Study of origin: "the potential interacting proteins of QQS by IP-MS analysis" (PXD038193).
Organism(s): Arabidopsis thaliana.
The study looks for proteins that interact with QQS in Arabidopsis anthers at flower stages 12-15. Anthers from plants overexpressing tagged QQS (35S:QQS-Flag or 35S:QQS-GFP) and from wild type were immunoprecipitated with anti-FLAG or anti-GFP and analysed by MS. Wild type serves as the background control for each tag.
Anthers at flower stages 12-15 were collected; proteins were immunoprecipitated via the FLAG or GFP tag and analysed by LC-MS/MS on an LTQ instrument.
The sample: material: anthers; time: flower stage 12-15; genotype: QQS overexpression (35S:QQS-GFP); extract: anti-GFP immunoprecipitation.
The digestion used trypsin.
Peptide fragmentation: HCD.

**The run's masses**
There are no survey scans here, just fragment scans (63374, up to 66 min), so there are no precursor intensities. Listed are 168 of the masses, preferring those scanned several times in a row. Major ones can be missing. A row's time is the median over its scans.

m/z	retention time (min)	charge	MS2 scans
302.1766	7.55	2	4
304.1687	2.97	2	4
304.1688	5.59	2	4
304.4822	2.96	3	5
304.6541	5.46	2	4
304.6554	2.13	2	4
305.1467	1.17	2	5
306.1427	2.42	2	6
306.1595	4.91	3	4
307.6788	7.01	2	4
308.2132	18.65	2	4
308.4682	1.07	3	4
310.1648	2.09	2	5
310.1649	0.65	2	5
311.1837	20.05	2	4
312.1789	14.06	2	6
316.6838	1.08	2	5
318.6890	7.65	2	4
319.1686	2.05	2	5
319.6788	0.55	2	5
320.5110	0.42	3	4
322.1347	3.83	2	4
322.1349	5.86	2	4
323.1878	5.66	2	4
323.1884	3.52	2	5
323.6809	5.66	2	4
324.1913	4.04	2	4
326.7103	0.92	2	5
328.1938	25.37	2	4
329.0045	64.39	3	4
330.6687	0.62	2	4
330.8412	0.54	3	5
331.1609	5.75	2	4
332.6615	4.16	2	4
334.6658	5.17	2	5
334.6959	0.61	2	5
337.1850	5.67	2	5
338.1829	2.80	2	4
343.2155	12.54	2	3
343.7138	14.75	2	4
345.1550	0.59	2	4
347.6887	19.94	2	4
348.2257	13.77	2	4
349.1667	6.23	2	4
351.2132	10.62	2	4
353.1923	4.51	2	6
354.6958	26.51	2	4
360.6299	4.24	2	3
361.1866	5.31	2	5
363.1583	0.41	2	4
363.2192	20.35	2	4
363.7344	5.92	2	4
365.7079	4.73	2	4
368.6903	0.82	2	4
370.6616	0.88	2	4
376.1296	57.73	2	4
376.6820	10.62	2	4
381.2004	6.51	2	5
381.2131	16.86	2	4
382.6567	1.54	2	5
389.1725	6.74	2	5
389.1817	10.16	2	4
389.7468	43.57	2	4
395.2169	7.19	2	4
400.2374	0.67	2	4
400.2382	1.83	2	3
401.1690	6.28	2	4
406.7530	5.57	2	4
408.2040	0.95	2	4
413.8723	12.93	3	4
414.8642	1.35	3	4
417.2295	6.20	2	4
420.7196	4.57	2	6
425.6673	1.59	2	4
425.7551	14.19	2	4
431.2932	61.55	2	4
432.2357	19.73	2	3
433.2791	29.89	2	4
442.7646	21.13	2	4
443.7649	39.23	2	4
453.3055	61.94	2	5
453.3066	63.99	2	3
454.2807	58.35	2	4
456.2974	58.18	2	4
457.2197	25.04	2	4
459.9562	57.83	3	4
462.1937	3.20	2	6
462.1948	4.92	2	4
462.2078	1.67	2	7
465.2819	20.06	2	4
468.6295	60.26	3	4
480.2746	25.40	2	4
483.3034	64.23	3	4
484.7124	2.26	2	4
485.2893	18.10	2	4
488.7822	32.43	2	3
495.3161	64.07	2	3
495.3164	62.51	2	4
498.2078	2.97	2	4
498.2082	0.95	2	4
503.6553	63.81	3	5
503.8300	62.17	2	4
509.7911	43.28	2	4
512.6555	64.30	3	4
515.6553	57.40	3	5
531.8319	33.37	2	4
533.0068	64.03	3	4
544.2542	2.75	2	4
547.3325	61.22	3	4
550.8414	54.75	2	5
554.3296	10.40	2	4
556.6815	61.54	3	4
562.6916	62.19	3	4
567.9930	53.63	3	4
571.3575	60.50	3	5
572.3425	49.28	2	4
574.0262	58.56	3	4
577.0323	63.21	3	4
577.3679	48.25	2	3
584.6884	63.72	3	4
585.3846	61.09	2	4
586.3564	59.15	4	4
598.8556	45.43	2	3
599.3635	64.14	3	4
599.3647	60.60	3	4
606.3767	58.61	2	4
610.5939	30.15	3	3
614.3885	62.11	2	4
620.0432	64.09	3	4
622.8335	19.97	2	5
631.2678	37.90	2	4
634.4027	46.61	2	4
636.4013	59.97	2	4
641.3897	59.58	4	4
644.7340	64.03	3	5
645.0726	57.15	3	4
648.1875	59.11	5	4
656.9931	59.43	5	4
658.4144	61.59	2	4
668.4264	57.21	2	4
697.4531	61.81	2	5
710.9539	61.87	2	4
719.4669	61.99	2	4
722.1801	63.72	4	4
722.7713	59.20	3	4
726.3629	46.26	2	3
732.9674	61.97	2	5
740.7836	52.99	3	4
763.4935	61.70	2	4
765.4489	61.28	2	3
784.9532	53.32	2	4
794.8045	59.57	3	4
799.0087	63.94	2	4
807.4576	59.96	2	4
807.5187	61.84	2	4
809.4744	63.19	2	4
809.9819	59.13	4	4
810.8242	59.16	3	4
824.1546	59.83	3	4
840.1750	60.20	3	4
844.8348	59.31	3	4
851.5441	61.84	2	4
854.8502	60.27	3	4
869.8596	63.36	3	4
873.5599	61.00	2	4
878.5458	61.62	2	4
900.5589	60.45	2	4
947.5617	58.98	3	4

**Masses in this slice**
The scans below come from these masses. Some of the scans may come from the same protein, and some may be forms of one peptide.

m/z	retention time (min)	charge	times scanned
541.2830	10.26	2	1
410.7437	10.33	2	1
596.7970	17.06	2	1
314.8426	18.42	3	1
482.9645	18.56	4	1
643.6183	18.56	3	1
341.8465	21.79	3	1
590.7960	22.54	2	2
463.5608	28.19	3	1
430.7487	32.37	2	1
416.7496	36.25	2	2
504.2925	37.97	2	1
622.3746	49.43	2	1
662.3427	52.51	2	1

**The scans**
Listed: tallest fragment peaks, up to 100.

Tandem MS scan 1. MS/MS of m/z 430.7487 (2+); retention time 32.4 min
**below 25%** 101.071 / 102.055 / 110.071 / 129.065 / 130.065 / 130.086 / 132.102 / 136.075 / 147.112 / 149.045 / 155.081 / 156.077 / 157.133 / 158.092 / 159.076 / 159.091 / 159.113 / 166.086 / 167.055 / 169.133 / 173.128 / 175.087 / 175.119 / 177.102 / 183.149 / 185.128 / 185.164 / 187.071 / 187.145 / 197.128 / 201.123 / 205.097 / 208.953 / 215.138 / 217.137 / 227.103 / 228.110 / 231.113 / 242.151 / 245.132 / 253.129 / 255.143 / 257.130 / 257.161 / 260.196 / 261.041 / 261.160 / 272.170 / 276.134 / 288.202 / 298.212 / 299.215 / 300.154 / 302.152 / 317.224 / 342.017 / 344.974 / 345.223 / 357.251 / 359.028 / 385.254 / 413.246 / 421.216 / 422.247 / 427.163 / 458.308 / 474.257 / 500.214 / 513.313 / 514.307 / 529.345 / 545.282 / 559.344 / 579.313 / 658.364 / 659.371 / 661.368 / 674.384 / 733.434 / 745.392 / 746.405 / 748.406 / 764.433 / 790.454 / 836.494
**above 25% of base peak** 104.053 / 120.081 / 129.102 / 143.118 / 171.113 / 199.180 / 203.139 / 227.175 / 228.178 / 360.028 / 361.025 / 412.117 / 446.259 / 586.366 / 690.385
Interpreted peaks: 102.055 imm. E; 104.053 imm. M; 129.102 y1-H2O; 130.086 y1-NH3; 143.118 a2; 147.112 y1; 171.113 b2; 260.196 y2; 300.154 int(LGE); 302.152 b3; 446.259 y4; 559.344 y5; 690.385 y6
Proposed sequence: GIMLGELK (0.98)
Protein: Topless-related protein 4 (TPR4, Q27GK7) (or a close relative)

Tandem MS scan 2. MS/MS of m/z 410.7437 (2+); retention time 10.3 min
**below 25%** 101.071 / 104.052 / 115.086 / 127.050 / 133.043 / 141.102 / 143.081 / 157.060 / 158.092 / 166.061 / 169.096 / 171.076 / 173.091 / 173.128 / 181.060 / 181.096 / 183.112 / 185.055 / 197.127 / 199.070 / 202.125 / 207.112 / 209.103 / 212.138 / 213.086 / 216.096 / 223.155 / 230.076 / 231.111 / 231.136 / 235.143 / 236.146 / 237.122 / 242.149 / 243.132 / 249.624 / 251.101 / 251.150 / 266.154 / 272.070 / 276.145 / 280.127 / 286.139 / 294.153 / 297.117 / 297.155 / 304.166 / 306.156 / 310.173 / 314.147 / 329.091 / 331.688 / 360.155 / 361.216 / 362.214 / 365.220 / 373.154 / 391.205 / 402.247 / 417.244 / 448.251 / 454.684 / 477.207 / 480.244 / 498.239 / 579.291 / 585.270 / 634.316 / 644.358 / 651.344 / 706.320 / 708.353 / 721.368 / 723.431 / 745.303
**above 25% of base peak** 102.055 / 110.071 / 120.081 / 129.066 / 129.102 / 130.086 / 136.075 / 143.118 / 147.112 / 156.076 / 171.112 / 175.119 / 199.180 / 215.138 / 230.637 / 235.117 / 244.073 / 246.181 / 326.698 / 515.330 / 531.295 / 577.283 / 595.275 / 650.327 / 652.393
Interpreted peaks: 101.071 imm. Q; 110.071 imm. H; 141.102 a2; 158.092 y1-NH3; 169.096 b2; 175.119 y1; 306.156 b3; 326.698 y5++; 362.214 y6++; 402.247 y3; 515.330 y4; 652.393 y5; 723.431 y6
Proposed sequence: PAHLQVR (0.95)
Protein: Pathogenesis-related thaumatin superfamily protein (At2g28790, A0A1P8B068)

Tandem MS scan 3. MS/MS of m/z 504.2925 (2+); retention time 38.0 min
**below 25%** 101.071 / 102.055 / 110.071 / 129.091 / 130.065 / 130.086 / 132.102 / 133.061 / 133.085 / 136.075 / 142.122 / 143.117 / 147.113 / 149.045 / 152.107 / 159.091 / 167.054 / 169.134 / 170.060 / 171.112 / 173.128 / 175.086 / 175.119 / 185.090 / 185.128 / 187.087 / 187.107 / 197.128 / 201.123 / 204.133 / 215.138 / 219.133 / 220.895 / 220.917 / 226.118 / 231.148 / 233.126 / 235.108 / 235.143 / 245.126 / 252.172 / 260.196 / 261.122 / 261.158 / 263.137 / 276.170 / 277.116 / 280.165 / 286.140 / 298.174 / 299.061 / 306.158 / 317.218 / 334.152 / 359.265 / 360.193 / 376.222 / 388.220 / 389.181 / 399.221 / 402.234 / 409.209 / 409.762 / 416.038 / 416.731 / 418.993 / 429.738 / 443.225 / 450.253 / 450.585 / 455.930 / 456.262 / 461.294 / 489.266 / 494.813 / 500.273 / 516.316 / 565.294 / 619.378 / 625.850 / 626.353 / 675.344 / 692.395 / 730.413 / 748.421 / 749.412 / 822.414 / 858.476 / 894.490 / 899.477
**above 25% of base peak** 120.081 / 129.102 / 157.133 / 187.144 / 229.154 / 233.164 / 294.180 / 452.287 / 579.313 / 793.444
Interpreted peaks: 120.081 imm. F; 129.102 y1-H2O; 130.086 y1-NH3; 147.113 y1; 187.144 a2; 197.128 b2-H2O; 215.138 b2; 276.170 y2-H2O; 286.140 int(GID); 294.180 y2; 298.174 b3-H2O; 388.220 y7-H2O++; 399.221 int(IGID); 409.209 y3; 579.313 y5; 692.395 y6; 793.444 y7; 894.490 y8
Proposed sequence: ITTIGIDFK (0.99)
Protein: Ras-related protein RABE1c (RABE1C, P28186) (or a close relative)

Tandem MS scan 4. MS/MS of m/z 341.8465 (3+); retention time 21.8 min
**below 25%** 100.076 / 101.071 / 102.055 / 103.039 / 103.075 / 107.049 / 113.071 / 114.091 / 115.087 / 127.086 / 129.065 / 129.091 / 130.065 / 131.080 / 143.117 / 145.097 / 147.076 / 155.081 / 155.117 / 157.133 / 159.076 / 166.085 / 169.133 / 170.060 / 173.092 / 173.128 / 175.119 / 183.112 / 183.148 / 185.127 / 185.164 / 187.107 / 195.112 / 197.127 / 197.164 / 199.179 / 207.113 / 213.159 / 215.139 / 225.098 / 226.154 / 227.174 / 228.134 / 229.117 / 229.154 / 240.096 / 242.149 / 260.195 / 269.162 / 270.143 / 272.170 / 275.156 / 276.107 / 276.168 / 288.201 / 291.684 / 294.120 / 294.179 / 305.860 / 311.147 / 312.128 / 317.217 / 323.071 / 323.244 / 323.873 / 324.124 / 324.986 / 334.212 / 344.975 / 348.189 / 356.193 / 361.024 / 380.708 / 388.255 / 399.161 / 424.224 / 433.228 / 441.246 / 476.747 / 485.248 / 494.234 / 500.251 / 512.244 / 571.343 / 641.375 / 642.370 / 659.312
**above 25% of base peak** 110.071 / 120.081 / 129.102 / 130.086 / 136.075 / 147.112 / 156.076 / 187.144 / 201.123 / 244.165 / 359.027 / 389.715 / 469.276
Interpreted peaks: 110.071 imm. H; 120.081 imm. F; 129.102 y1-H2O; 130.086 y1-NH3; 131.080 a2; 147.112 y1; 159.076 b2; 269.162 y4-NH3++; 276.168 y2-H2O; 294.120 int(SSH-H2O); 294.179 y2; 312.128 int(SSH); 348.189 int(SLF); 380.708 y6-H2O++; 389.715 y6++; 399.161 int(SSHS); 424.224 y3-NH3; 433.228 y7++; 441.246 y3; 476.747 y8++; 485.248 int(HSLF)
Proposed sequence: ASSHSLFFK (0.99)
Protein: Pathogenesis-related thaumatin superfamily protein (At2g28790, A0A1P8B068)

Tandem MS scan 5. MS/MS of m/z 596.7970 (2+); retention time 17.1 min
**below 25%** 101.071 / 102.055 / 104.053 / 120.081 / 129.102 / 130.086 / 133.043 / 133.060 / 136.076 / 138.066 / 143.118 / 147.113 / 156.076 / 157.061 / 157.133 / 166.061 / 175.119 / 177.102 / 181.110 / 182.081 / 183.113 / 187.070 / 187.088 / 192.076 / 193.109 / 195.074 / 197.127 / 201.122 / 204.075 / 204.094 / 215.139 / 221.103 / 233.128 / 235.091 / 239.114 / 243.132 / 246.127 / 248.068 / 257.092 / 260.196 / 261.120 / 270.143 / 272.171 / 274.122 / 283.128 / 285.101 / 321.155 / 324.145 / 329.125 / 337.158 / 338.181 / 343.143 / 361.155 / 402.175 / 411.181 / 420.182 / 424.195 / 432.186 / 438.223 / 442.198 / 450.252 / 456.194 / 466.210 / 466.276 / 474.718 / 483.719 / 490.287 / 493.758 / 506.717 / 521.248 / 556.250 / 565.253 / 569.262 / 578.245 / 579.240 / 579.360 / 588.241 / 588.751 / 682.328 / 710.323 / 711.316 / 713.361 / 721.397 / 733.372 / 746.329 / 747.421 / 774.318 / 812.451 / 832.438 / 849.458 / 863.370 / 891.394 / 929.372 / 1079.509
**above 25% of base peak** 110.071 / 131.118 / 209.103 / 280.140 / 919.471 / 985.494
Interpreted peaks: 102.055 imm. E; 129.102 y1-H2O; 130.086 y1-NH3; 133.043 imm. C(cam); 147.113 y1; 246.127 a2; 260.196 y2; 274.122 b2; 343.143 b3-H2O; 361.155 b3; 490.287 y4; 556.250 b6-H2O; 733.372 y7; 832.438 y8; 919.471 y9; 1079.509 y10
Proposed sequence: LC[+57.0215]SVGGETELK (0.99)
Protein: hypothetical protein (AT9943_LOCUS20275, A0A7G2FAW0)

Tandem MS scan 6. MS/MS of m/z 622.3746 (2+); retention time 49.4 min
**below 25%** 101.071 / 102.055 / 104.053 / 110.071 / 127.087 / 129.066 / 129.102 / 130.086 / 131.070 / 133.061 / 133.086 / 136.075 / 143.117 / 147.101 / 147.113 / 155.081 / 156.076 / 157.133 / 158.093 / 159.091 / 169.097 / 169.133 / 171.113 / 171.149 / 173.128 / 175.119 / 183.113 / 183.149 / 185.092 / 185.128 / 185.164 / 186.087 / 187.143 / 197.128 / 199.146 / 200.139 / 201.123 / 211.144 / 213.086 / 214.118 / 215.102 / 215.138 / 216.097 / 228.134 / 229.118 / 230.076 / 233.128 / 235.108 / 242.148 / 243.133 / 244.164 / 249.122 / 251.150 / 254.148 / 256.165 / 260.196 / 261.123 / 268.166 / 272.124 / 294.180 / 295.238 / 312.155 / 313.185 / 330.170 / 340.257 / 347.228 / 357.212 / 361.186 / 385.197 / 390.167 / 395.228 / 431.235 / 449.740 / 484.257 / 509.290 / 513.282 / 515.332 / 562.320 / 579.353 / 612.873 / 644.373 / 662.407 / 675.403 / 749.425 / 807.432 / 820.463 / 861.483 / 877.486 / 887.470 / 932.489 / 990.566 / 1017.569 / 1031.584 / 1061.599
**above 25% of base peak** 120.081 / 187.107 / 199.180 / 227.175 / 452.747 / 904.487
Interpreted peaks: 101.071 imm. Q; 102.055 imm. E; 136.075 imm. Y; 158.093 y1-NH3; 175.119 y1; 183.149 int(LP-CO); 199.180 a2; 200.139 int(QV-CO); 211.144 int(LP); 227.175 b2; 228.134 int(QV); 233.128 int(PY-CO); 261.123 int(PY); 340.257 b3; 390.167 int(PYE); 452.747 y7++; 509.290 y8++; 515.332 y4; 644.373 y5; 807.432 y6; 887.470 y7-NH3; 904.487 y7; 1017.569 y8
Proposed sequence: ILLPYEQVLR (0.99)
Protein: hypothetical protein (AT9943_LOCUS20275, A0A7G2FAW0)

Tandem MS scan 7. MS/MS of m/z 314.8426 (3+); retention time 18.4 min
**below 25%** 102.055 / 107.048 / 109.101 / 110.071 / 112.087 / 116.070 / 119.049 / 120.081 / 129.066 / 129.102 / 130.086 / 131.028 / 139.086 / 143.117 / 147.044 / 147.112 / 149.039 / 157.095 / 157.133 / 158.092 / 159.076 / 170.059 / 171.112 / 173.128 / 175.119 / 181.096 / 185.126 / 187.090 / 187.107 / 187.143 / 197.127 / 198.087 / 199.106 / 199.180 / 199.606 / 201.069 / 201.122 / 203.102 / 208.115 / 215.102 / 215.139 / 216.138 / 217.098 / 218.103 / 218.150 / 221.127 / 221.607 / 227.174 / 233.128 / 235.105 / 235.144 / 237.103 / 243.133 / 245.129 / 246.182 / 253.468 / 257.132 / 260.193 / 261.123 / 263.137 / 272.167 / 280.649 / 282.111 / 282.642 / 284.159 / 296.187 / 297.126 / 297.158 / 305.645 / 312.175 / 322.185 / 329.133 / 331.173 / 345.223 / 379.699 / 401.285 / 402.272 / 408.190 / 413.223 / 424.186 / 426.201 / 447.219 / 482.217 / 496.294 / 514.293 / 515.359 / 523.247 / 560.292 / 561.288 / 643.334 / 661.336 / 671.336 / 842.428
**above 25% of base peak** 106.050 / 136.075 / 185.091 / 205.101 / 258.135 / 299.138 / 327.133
Interpreted peaks: 110.071 imm. H; 112.087 imm. R-NH3; 120.081 imm. F; 157.133 a2; 158.092 y1-NH3; 175.119 y1; 185.126 b2; 253.468 y6+++; 280.649 y4++; 312.175 y2; 331.173 y5++; 379.699 y6++; 413.223 y3; 560.292 y4; 643.334 y5-H2O; 661.336 y5
Proposed sequence: ALPTFTHR (0.80)
Protein: Pathogenesis-related thaumatin superfamily protein (At2g28790, A0A1P8B068), if the peptide is right

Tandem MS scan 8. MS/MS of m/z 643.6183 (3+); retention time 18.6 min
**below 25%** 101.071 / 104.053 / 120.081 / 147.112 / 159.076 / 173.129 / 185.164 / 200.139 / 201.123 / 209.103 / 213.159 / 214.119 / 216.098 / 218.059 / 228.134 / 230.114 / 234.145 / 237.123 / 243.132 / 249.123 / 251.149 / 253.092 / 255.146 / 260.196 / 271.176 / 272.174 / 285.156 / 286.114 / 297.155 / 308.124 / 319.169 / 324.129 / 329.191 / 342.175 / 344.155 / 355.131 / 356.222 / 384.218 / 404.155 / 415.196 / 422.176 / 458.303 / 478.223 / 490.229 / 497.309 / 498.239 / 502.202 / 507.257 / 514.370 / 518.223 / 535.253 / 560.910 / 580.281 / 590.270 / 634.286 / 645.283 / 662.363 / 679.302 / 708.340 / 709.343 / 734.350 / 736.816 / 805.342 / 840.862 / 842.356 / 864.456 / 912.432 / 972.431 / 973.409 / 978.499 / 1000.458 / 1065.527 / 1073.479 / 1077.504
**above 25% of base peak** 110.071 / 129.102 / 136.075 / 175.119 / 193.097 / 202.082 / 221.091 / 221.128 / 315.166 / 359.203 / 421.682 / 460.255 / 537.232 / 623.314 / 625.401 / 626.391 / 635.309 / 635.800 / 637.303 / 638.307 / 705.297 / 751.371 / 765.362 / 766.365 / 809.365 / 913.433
Interpreted peaks: 104.053 imm. M; 110.071 imm. H; 120.081 imm. F; 175.119 y1; 221.128 a2; 249.123 b2; 255.146 y2-NH3; 272.174 y2; 324.129 int(AHD); 342.175 y3-NH3; 359.203 y3; 421.682 y7++; 537.232 y14+++; 560.910 y15+++; 590.270 y5; 679.302 y12++; 705.297 y6; 736.816 y13++; 805.342 y14++; 840.862 y15++; 842.356 y7
Proposed sequence: TFAHDSPSLMHDC[+57.0215]ASPR (0.99)
Protein: Pathogenesis-related thaumatin superfamily protein (At2g28790, A0A1P8B068)

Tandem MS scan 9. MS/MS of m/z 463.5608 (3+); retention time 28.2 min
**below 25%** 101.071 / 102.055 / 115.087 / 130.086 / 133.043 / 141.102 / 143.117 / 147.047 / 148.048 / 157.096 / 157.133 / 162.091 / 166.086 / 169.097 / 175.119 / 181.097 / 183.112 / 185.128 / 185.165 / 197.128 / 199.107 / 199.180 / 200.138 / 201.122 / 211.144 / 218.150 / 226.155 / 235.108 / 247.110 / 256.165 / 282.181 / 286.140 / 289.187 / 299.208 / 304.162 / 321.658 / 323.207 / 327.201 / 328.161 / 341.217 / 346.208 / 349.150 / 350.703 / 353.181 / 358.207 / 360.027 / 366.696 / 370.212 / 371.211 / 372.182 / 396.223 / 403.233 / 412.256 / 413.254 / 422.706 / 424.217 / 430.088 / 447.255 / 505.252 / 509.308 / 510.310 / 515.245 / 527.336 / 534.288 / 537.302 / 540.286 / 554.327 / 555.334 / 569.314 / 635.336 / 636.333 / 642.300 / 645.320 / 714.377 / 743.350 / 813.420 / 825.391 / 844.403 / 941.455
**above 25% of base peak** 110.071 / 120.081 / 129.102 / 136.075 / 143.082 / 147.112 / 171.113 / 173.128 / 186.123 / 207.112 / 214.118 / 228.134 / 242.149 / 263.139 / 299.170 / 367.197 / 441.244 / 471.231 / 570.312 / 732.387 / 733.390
Interpreted peaks: 110.071 imm. H; 120.081 imm. F; 175.119 y1; 207.112 a2; 235.108 b2; 321.658 y5++; 349.150 b3; 372.182 y6++; 422.706 y7++; 471.231 y8++; 505.252 y4; 743.350 y6; 844.403 y7; 941.455 y8
Proposed sequence: SFNVPTTHWSGR (0.99)
Protein: Pathogenesis-related thaumatin superfamily protein (At2g28790, A0A1P8B068)

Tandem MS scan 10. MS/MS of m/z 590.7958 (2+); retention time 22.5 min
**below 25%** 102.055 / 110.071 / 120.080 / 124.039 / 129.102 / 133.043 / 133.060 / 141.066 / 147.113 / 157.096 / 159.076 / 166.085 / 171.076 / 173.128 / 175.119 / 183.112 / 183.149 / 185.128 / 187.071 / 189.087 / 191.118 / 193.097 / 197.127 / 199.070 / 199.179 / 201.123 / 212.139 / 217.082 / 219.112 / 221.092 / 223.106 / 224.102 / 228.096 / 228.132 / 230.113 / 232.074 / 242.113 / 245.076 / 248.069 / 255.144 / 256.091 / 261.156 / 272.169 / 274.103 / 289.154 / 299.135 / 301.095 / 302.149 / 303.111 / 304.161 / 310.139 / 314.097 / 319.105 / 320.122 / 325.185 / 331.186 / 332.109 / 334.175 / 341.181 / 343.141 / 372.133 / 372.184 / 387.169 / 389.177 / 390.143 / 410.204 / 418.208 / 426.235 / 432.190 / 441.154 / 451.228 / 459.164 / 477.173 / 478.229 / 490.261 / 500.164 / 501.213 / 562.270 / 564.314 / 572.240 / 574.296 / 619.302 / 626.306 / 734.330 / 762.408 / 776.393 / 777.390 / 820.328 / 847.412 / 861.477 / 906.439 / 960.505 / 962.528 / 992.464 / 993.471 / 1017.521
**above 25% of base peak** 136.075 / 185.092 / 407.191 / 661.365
Interpreted peaks: 102.055 imm. E; 129.102 y1-H2O; 136.075 imm. Y; 147.113 y1; 193.097 a2; 221.092 b2; 261.156 y2; 334.175 b3; 372.184 y3-NH3; 490.261 y4; 619.302 y5; 734.330 y6; 847.412 y7; 960.505 y8; 1017.521 y9
Proposed sequence: YGLLDETQNK (0.99)
Protein: Small ribosomal subunit protein uS4y (RPS9C, Q9FLF0)
Apparently also in the isolation window: GESEDPIFER, charge 2, m/z 589.77; its peaks: 175.119 y1; 187.071 b2; 274.103 b3; 304.161 y2; 451.228 y3; 564.314 y4; 661.365 y5; 776.393 y6; 992.464 y8

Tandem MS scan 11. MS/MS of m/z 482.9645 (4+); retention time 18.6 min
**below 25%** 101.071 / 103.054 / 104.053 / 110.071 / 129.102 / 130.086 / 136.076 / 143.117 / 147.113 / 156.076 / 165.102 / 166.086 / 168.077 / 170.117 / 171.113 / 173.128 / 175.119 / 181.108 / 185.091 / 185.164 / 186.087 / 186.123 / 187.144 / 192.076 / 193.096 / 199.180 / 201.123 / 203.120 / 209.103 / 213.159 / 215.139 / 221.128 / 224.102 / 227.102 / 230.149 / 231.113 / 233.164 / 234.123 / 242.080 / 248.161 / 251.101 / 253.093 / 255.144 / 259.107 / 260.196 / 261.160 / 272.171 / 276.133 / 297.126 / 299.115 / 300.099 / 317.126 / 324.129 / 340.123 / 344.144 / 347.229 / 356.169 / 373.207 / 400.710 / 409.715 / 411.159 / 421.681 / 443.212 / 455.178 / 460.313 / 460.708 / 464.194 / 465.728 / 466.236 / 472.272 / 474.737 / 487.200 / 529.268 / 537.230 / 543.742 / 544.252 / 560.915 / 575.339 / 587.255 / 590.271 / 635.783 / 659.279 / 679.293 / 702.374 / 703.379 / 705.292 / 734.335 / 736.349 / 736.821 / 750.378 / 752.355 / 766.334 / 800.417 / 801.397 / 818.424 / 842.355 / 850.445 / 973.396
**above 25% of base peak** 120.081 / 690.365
The same neutral mass as scan 8, in a different charge state and at about the same time. Recurring here: that scan's y5, y6, y7, y7++, y12++, y13++, y14+++ and y15+++.
Interpreted peaks: 104.053 imm. M; 110.071 imm. H; 120.081 imm. F; 175.119 y1; 221.128 a2; 231.113 b2-H2O; 255.144 y2-NH3; 272.171 y2; 324.129 int(AHD); 340.123 int(HDS); 344.144 y6-H2O++; 356.169 int(FAH); 411.159 int(AHDS); 421.681 y7++; 487.200 y8++; 537.230 y14+++; 543.742 y9++; 544.252 b10++; 560.915 y15+++; 587.255 y10++; 590.271 y5; 635.783 y11++; 659.279 b6; 679.293 y12++; 705.292 y6; 736.821 y13++; 842.355 y7; 973.396 y8
Proposed sequence: TFAHDSPSLMHDC[+57.0215]ASPR (0.99)
Protein: Pathogenesis-related thaumatin superfamily protein (At2g28790, A0A1P8B068)

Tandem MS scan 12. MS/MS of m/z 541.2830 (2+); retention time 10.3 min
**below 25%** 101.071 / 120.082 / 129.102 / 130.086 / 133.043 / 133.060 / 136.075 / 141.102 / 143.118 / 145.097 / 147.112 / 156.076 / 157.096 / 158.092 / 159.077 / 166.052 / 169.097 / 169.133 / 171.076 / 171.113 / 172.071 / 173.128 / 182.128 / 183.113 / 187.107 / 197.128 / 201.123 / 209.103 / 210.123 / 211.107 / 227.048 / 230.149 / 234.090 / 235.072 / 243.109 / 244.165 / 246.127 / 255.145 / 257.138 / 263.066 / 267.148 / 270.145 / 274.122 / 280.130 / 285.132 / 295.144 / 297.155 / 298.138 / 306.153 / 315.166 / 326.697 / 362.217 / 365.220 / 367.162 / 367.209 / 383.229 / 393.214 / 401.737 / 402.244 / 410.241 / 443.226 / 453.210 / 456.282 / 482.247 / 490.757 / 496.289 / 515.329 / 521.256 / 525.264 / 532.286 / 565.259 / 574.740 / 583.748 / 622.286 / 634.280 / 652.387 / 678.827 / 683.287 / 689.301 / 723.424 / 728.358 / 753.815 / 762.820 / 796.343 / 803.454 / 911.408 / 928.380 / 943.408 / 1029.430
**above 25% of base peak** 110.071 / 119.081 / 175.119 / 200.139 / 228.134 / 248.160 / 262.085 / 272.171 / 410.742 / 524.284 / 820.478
Against scan 2, the neutral mass is about 261.08 Da heavier. Shared peaks include that scan's y1, y3, y4, y5, y5++, y6 and y6++.
Interpreted peaks: 101.071 imm. Q; 110.071 imm. H; 133.043 imm. C(cam); 158.092 y1-NH3; 175.119 y1; 234.090 a2; 262.085 b2; 306.153 int(PAH); 326.697 y5++; 362.217 y6++; 402.244 y3; 410.742 y7++; 482.247 y8-NH3++; 490.757 y8++; 515.329 y4; 652.387 y5; 723.424 y6; 803.454 y7-NH3; 820.478 y7
Proposed sequence: TC[+57.0215]PAHLQVR (0.99)
Protein: Pathogenesis-related thaumatin superfamily protein (At2g28790, A0A1P8B068)

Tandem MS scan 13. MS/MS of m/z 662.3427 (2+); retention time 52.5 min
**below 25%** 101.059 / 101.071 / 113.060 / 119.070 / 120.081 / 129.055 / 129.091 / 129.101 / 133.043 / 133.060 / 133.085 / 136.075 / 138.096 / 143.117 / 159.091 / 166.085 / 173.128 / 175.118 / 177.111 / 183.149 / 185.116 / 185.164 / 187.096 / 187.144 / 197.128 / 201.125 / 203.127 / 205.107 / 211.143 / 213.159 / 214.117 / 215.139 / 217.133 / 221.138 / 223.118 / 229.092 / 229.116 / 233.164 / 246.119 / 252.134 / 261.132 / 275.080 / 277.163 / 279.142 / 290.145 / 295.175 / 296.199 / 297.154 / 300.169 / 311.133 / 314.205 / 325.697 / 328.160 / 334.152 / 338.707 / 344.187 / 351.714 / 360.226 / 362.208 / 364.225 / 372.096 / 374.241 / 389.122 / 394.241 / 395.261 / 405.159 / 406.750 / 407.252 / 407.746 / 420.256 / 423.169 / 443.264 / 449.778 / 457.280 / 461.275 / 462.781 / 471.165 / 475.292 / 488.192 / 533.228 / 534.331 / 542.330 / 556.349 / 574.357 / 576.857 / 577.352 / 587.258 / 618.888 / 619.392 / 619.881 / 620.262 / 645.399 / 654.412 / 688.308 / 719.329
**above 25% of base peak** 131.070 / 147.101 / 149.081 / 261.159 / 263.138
Interpreted peaks: 120.081 imm. F; 133.043 imm. C(cam); 166.085 y1; 233.164 a2; 261.159 b2; 263.138 y2; 296.199 int(LTV-H2O); 314.205 int(LTV); 328.160 int(VNN); 362.208 int(FLT); 374.241 b3; 389.122 int(NNC[+57.0215]); 405.159 y3-H2O; 423.169 y3; 457.280 b4-H2O; 461.275 int(FLTV); 475.292 b4; 488.192 int(VNNC[+57.0215]); 556.349 b5-H2O; 574.357 b5
Proposed sequence: LFLTVVNNC[+57.0215]PF (0.99)
Protein: Pathogenesis-related thaumatin superfamily protein (At2g28790, A0A1P8B068)

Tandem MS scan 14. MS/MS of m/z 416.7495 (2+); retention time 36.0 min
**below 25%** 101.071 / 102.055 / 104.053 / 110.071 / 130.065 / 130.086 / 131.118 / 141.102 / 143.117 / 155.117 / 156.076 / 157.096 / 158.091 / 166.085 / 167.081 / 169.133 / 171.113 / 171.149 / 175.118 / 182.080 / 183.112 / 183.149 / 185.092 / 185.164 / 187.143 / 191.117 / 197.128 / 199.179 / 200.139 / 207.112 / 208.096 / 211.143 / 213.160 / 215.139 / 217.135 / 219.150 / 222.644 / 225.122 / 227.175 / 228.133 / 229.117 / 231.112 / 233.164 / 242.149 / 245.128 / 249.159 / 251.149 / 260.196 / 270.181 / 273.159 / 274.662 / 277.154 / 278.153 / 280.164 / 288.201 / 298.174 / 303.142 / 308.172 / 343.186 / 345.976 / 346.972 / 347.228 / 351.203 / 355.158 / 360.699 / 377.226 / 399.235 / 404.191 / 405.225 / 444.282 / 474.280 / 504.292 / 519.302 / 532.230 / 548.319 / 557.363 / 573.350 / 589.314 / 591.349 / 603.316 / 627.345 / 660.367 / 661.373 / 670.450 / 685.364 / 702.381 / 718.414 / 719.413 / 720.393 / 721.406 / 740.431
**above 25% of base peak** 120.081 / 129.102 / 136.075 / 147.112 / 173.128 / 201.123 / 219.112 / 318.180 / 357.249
Interpreted peaks: 101.071 imm. Q; 120.081 imm. F; 129.102 y1-H2O; 130.086 y1-NH3; 147.112 y1; 222.644 y4++; 225.122 b2-NH3; 242.149 b2; 260.196 y2; 280.164 int(PSL-H2O); 298.174 int(PSL); 347.228 y3; 351.203 y6-H2O++; 444.282 y4; 591.349 y5; 702.381 y6-NH3; 719.413 y6
Proposed sequence: LQFPSLK (0.99)
Protein: Topless-related protein 4 (TPR4, Q27GK7)

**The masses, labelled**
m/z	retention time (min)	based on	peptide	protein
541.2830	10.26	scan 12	TC[+57.0215]PAHLQVR	Pathogenesis-related thaumatin superfamily protein (A0A1P8B068)
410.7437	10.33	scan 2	PAHLQVR	Pathogenesis-related thaumatin superfamily protein (A0A1P8B068)
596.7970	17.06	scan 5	LC[+57.0215]SVGGETELK	hypothetical protein (A0A7G2FAW0)
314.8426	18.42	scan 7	ALPTFTHR (uncertain)	Pathogenesis-related thaumatin superfamily protein (A0A1P8B068), if the peptide is right
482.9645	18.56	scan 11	TFAHDSPSLMHDC[+57.0215]ASPR	Pathogenesis-related thaumatin superfamily protein (A0A1P8B068)
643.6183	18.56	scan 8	TFAHDSPSLMHDC[+57.0215]ASPR	Pathogenesis-related thaumatin superfamily protein (A0A1P8B068)
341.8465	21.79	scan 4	ASSHSLFFK	Pathogenesis-related thaumatin superfamily protein (A0A1P8B068)
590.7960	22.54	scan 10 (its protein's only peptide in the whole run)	YGLLDETQNK	RPS9C (rests on one peptide)
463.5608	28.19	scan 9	SFNVPTTHWSGR	Pathogenesis-related thaumatin superfamily protein (A0A1P8B068)
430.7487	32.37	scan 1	GIMLGELK	TPR4 (or a close relative)
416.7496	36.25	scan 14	LQFPSLK	TPR4
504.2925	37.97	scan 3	ITTIGIDFK	RABE1C (or a close relative)
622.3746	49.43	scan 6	ILLPYEQVLR	hypothetical protein (A0A7G2FAW0)
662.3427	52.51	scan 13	LFLTVVNNC[+57.0215]PF	Pathogenesis-related thaumatin superfamily protein (A0A1P8B068)

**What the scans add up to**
- Scans 1 and 14: 2 peptides of Topless-related protein 4 (TPR4, Q27GK7). These scans cover residues 141-148 and 161-167 of its 1135 residues. 1 of the peptides could also come from a close relative.
- Scans 2, 4, 8, 9, 11, 12 and 13: 6 peptides of Pathogenesis-related thaumatin superfamily protein (At2g28790, A0A1P8B068). These scans cover residues 52-62, 91-102, 191-199, 234-242 and 250-266 of its 274 residues. Scan 7 may belong here too.
- Scans 5 and 6: 2 peptides of hypothetical protein (AT9943_LOCUS20275, A0A7G2FAW0). These scans cover residues 273-282 and 1359-1369 of its 1664 residues.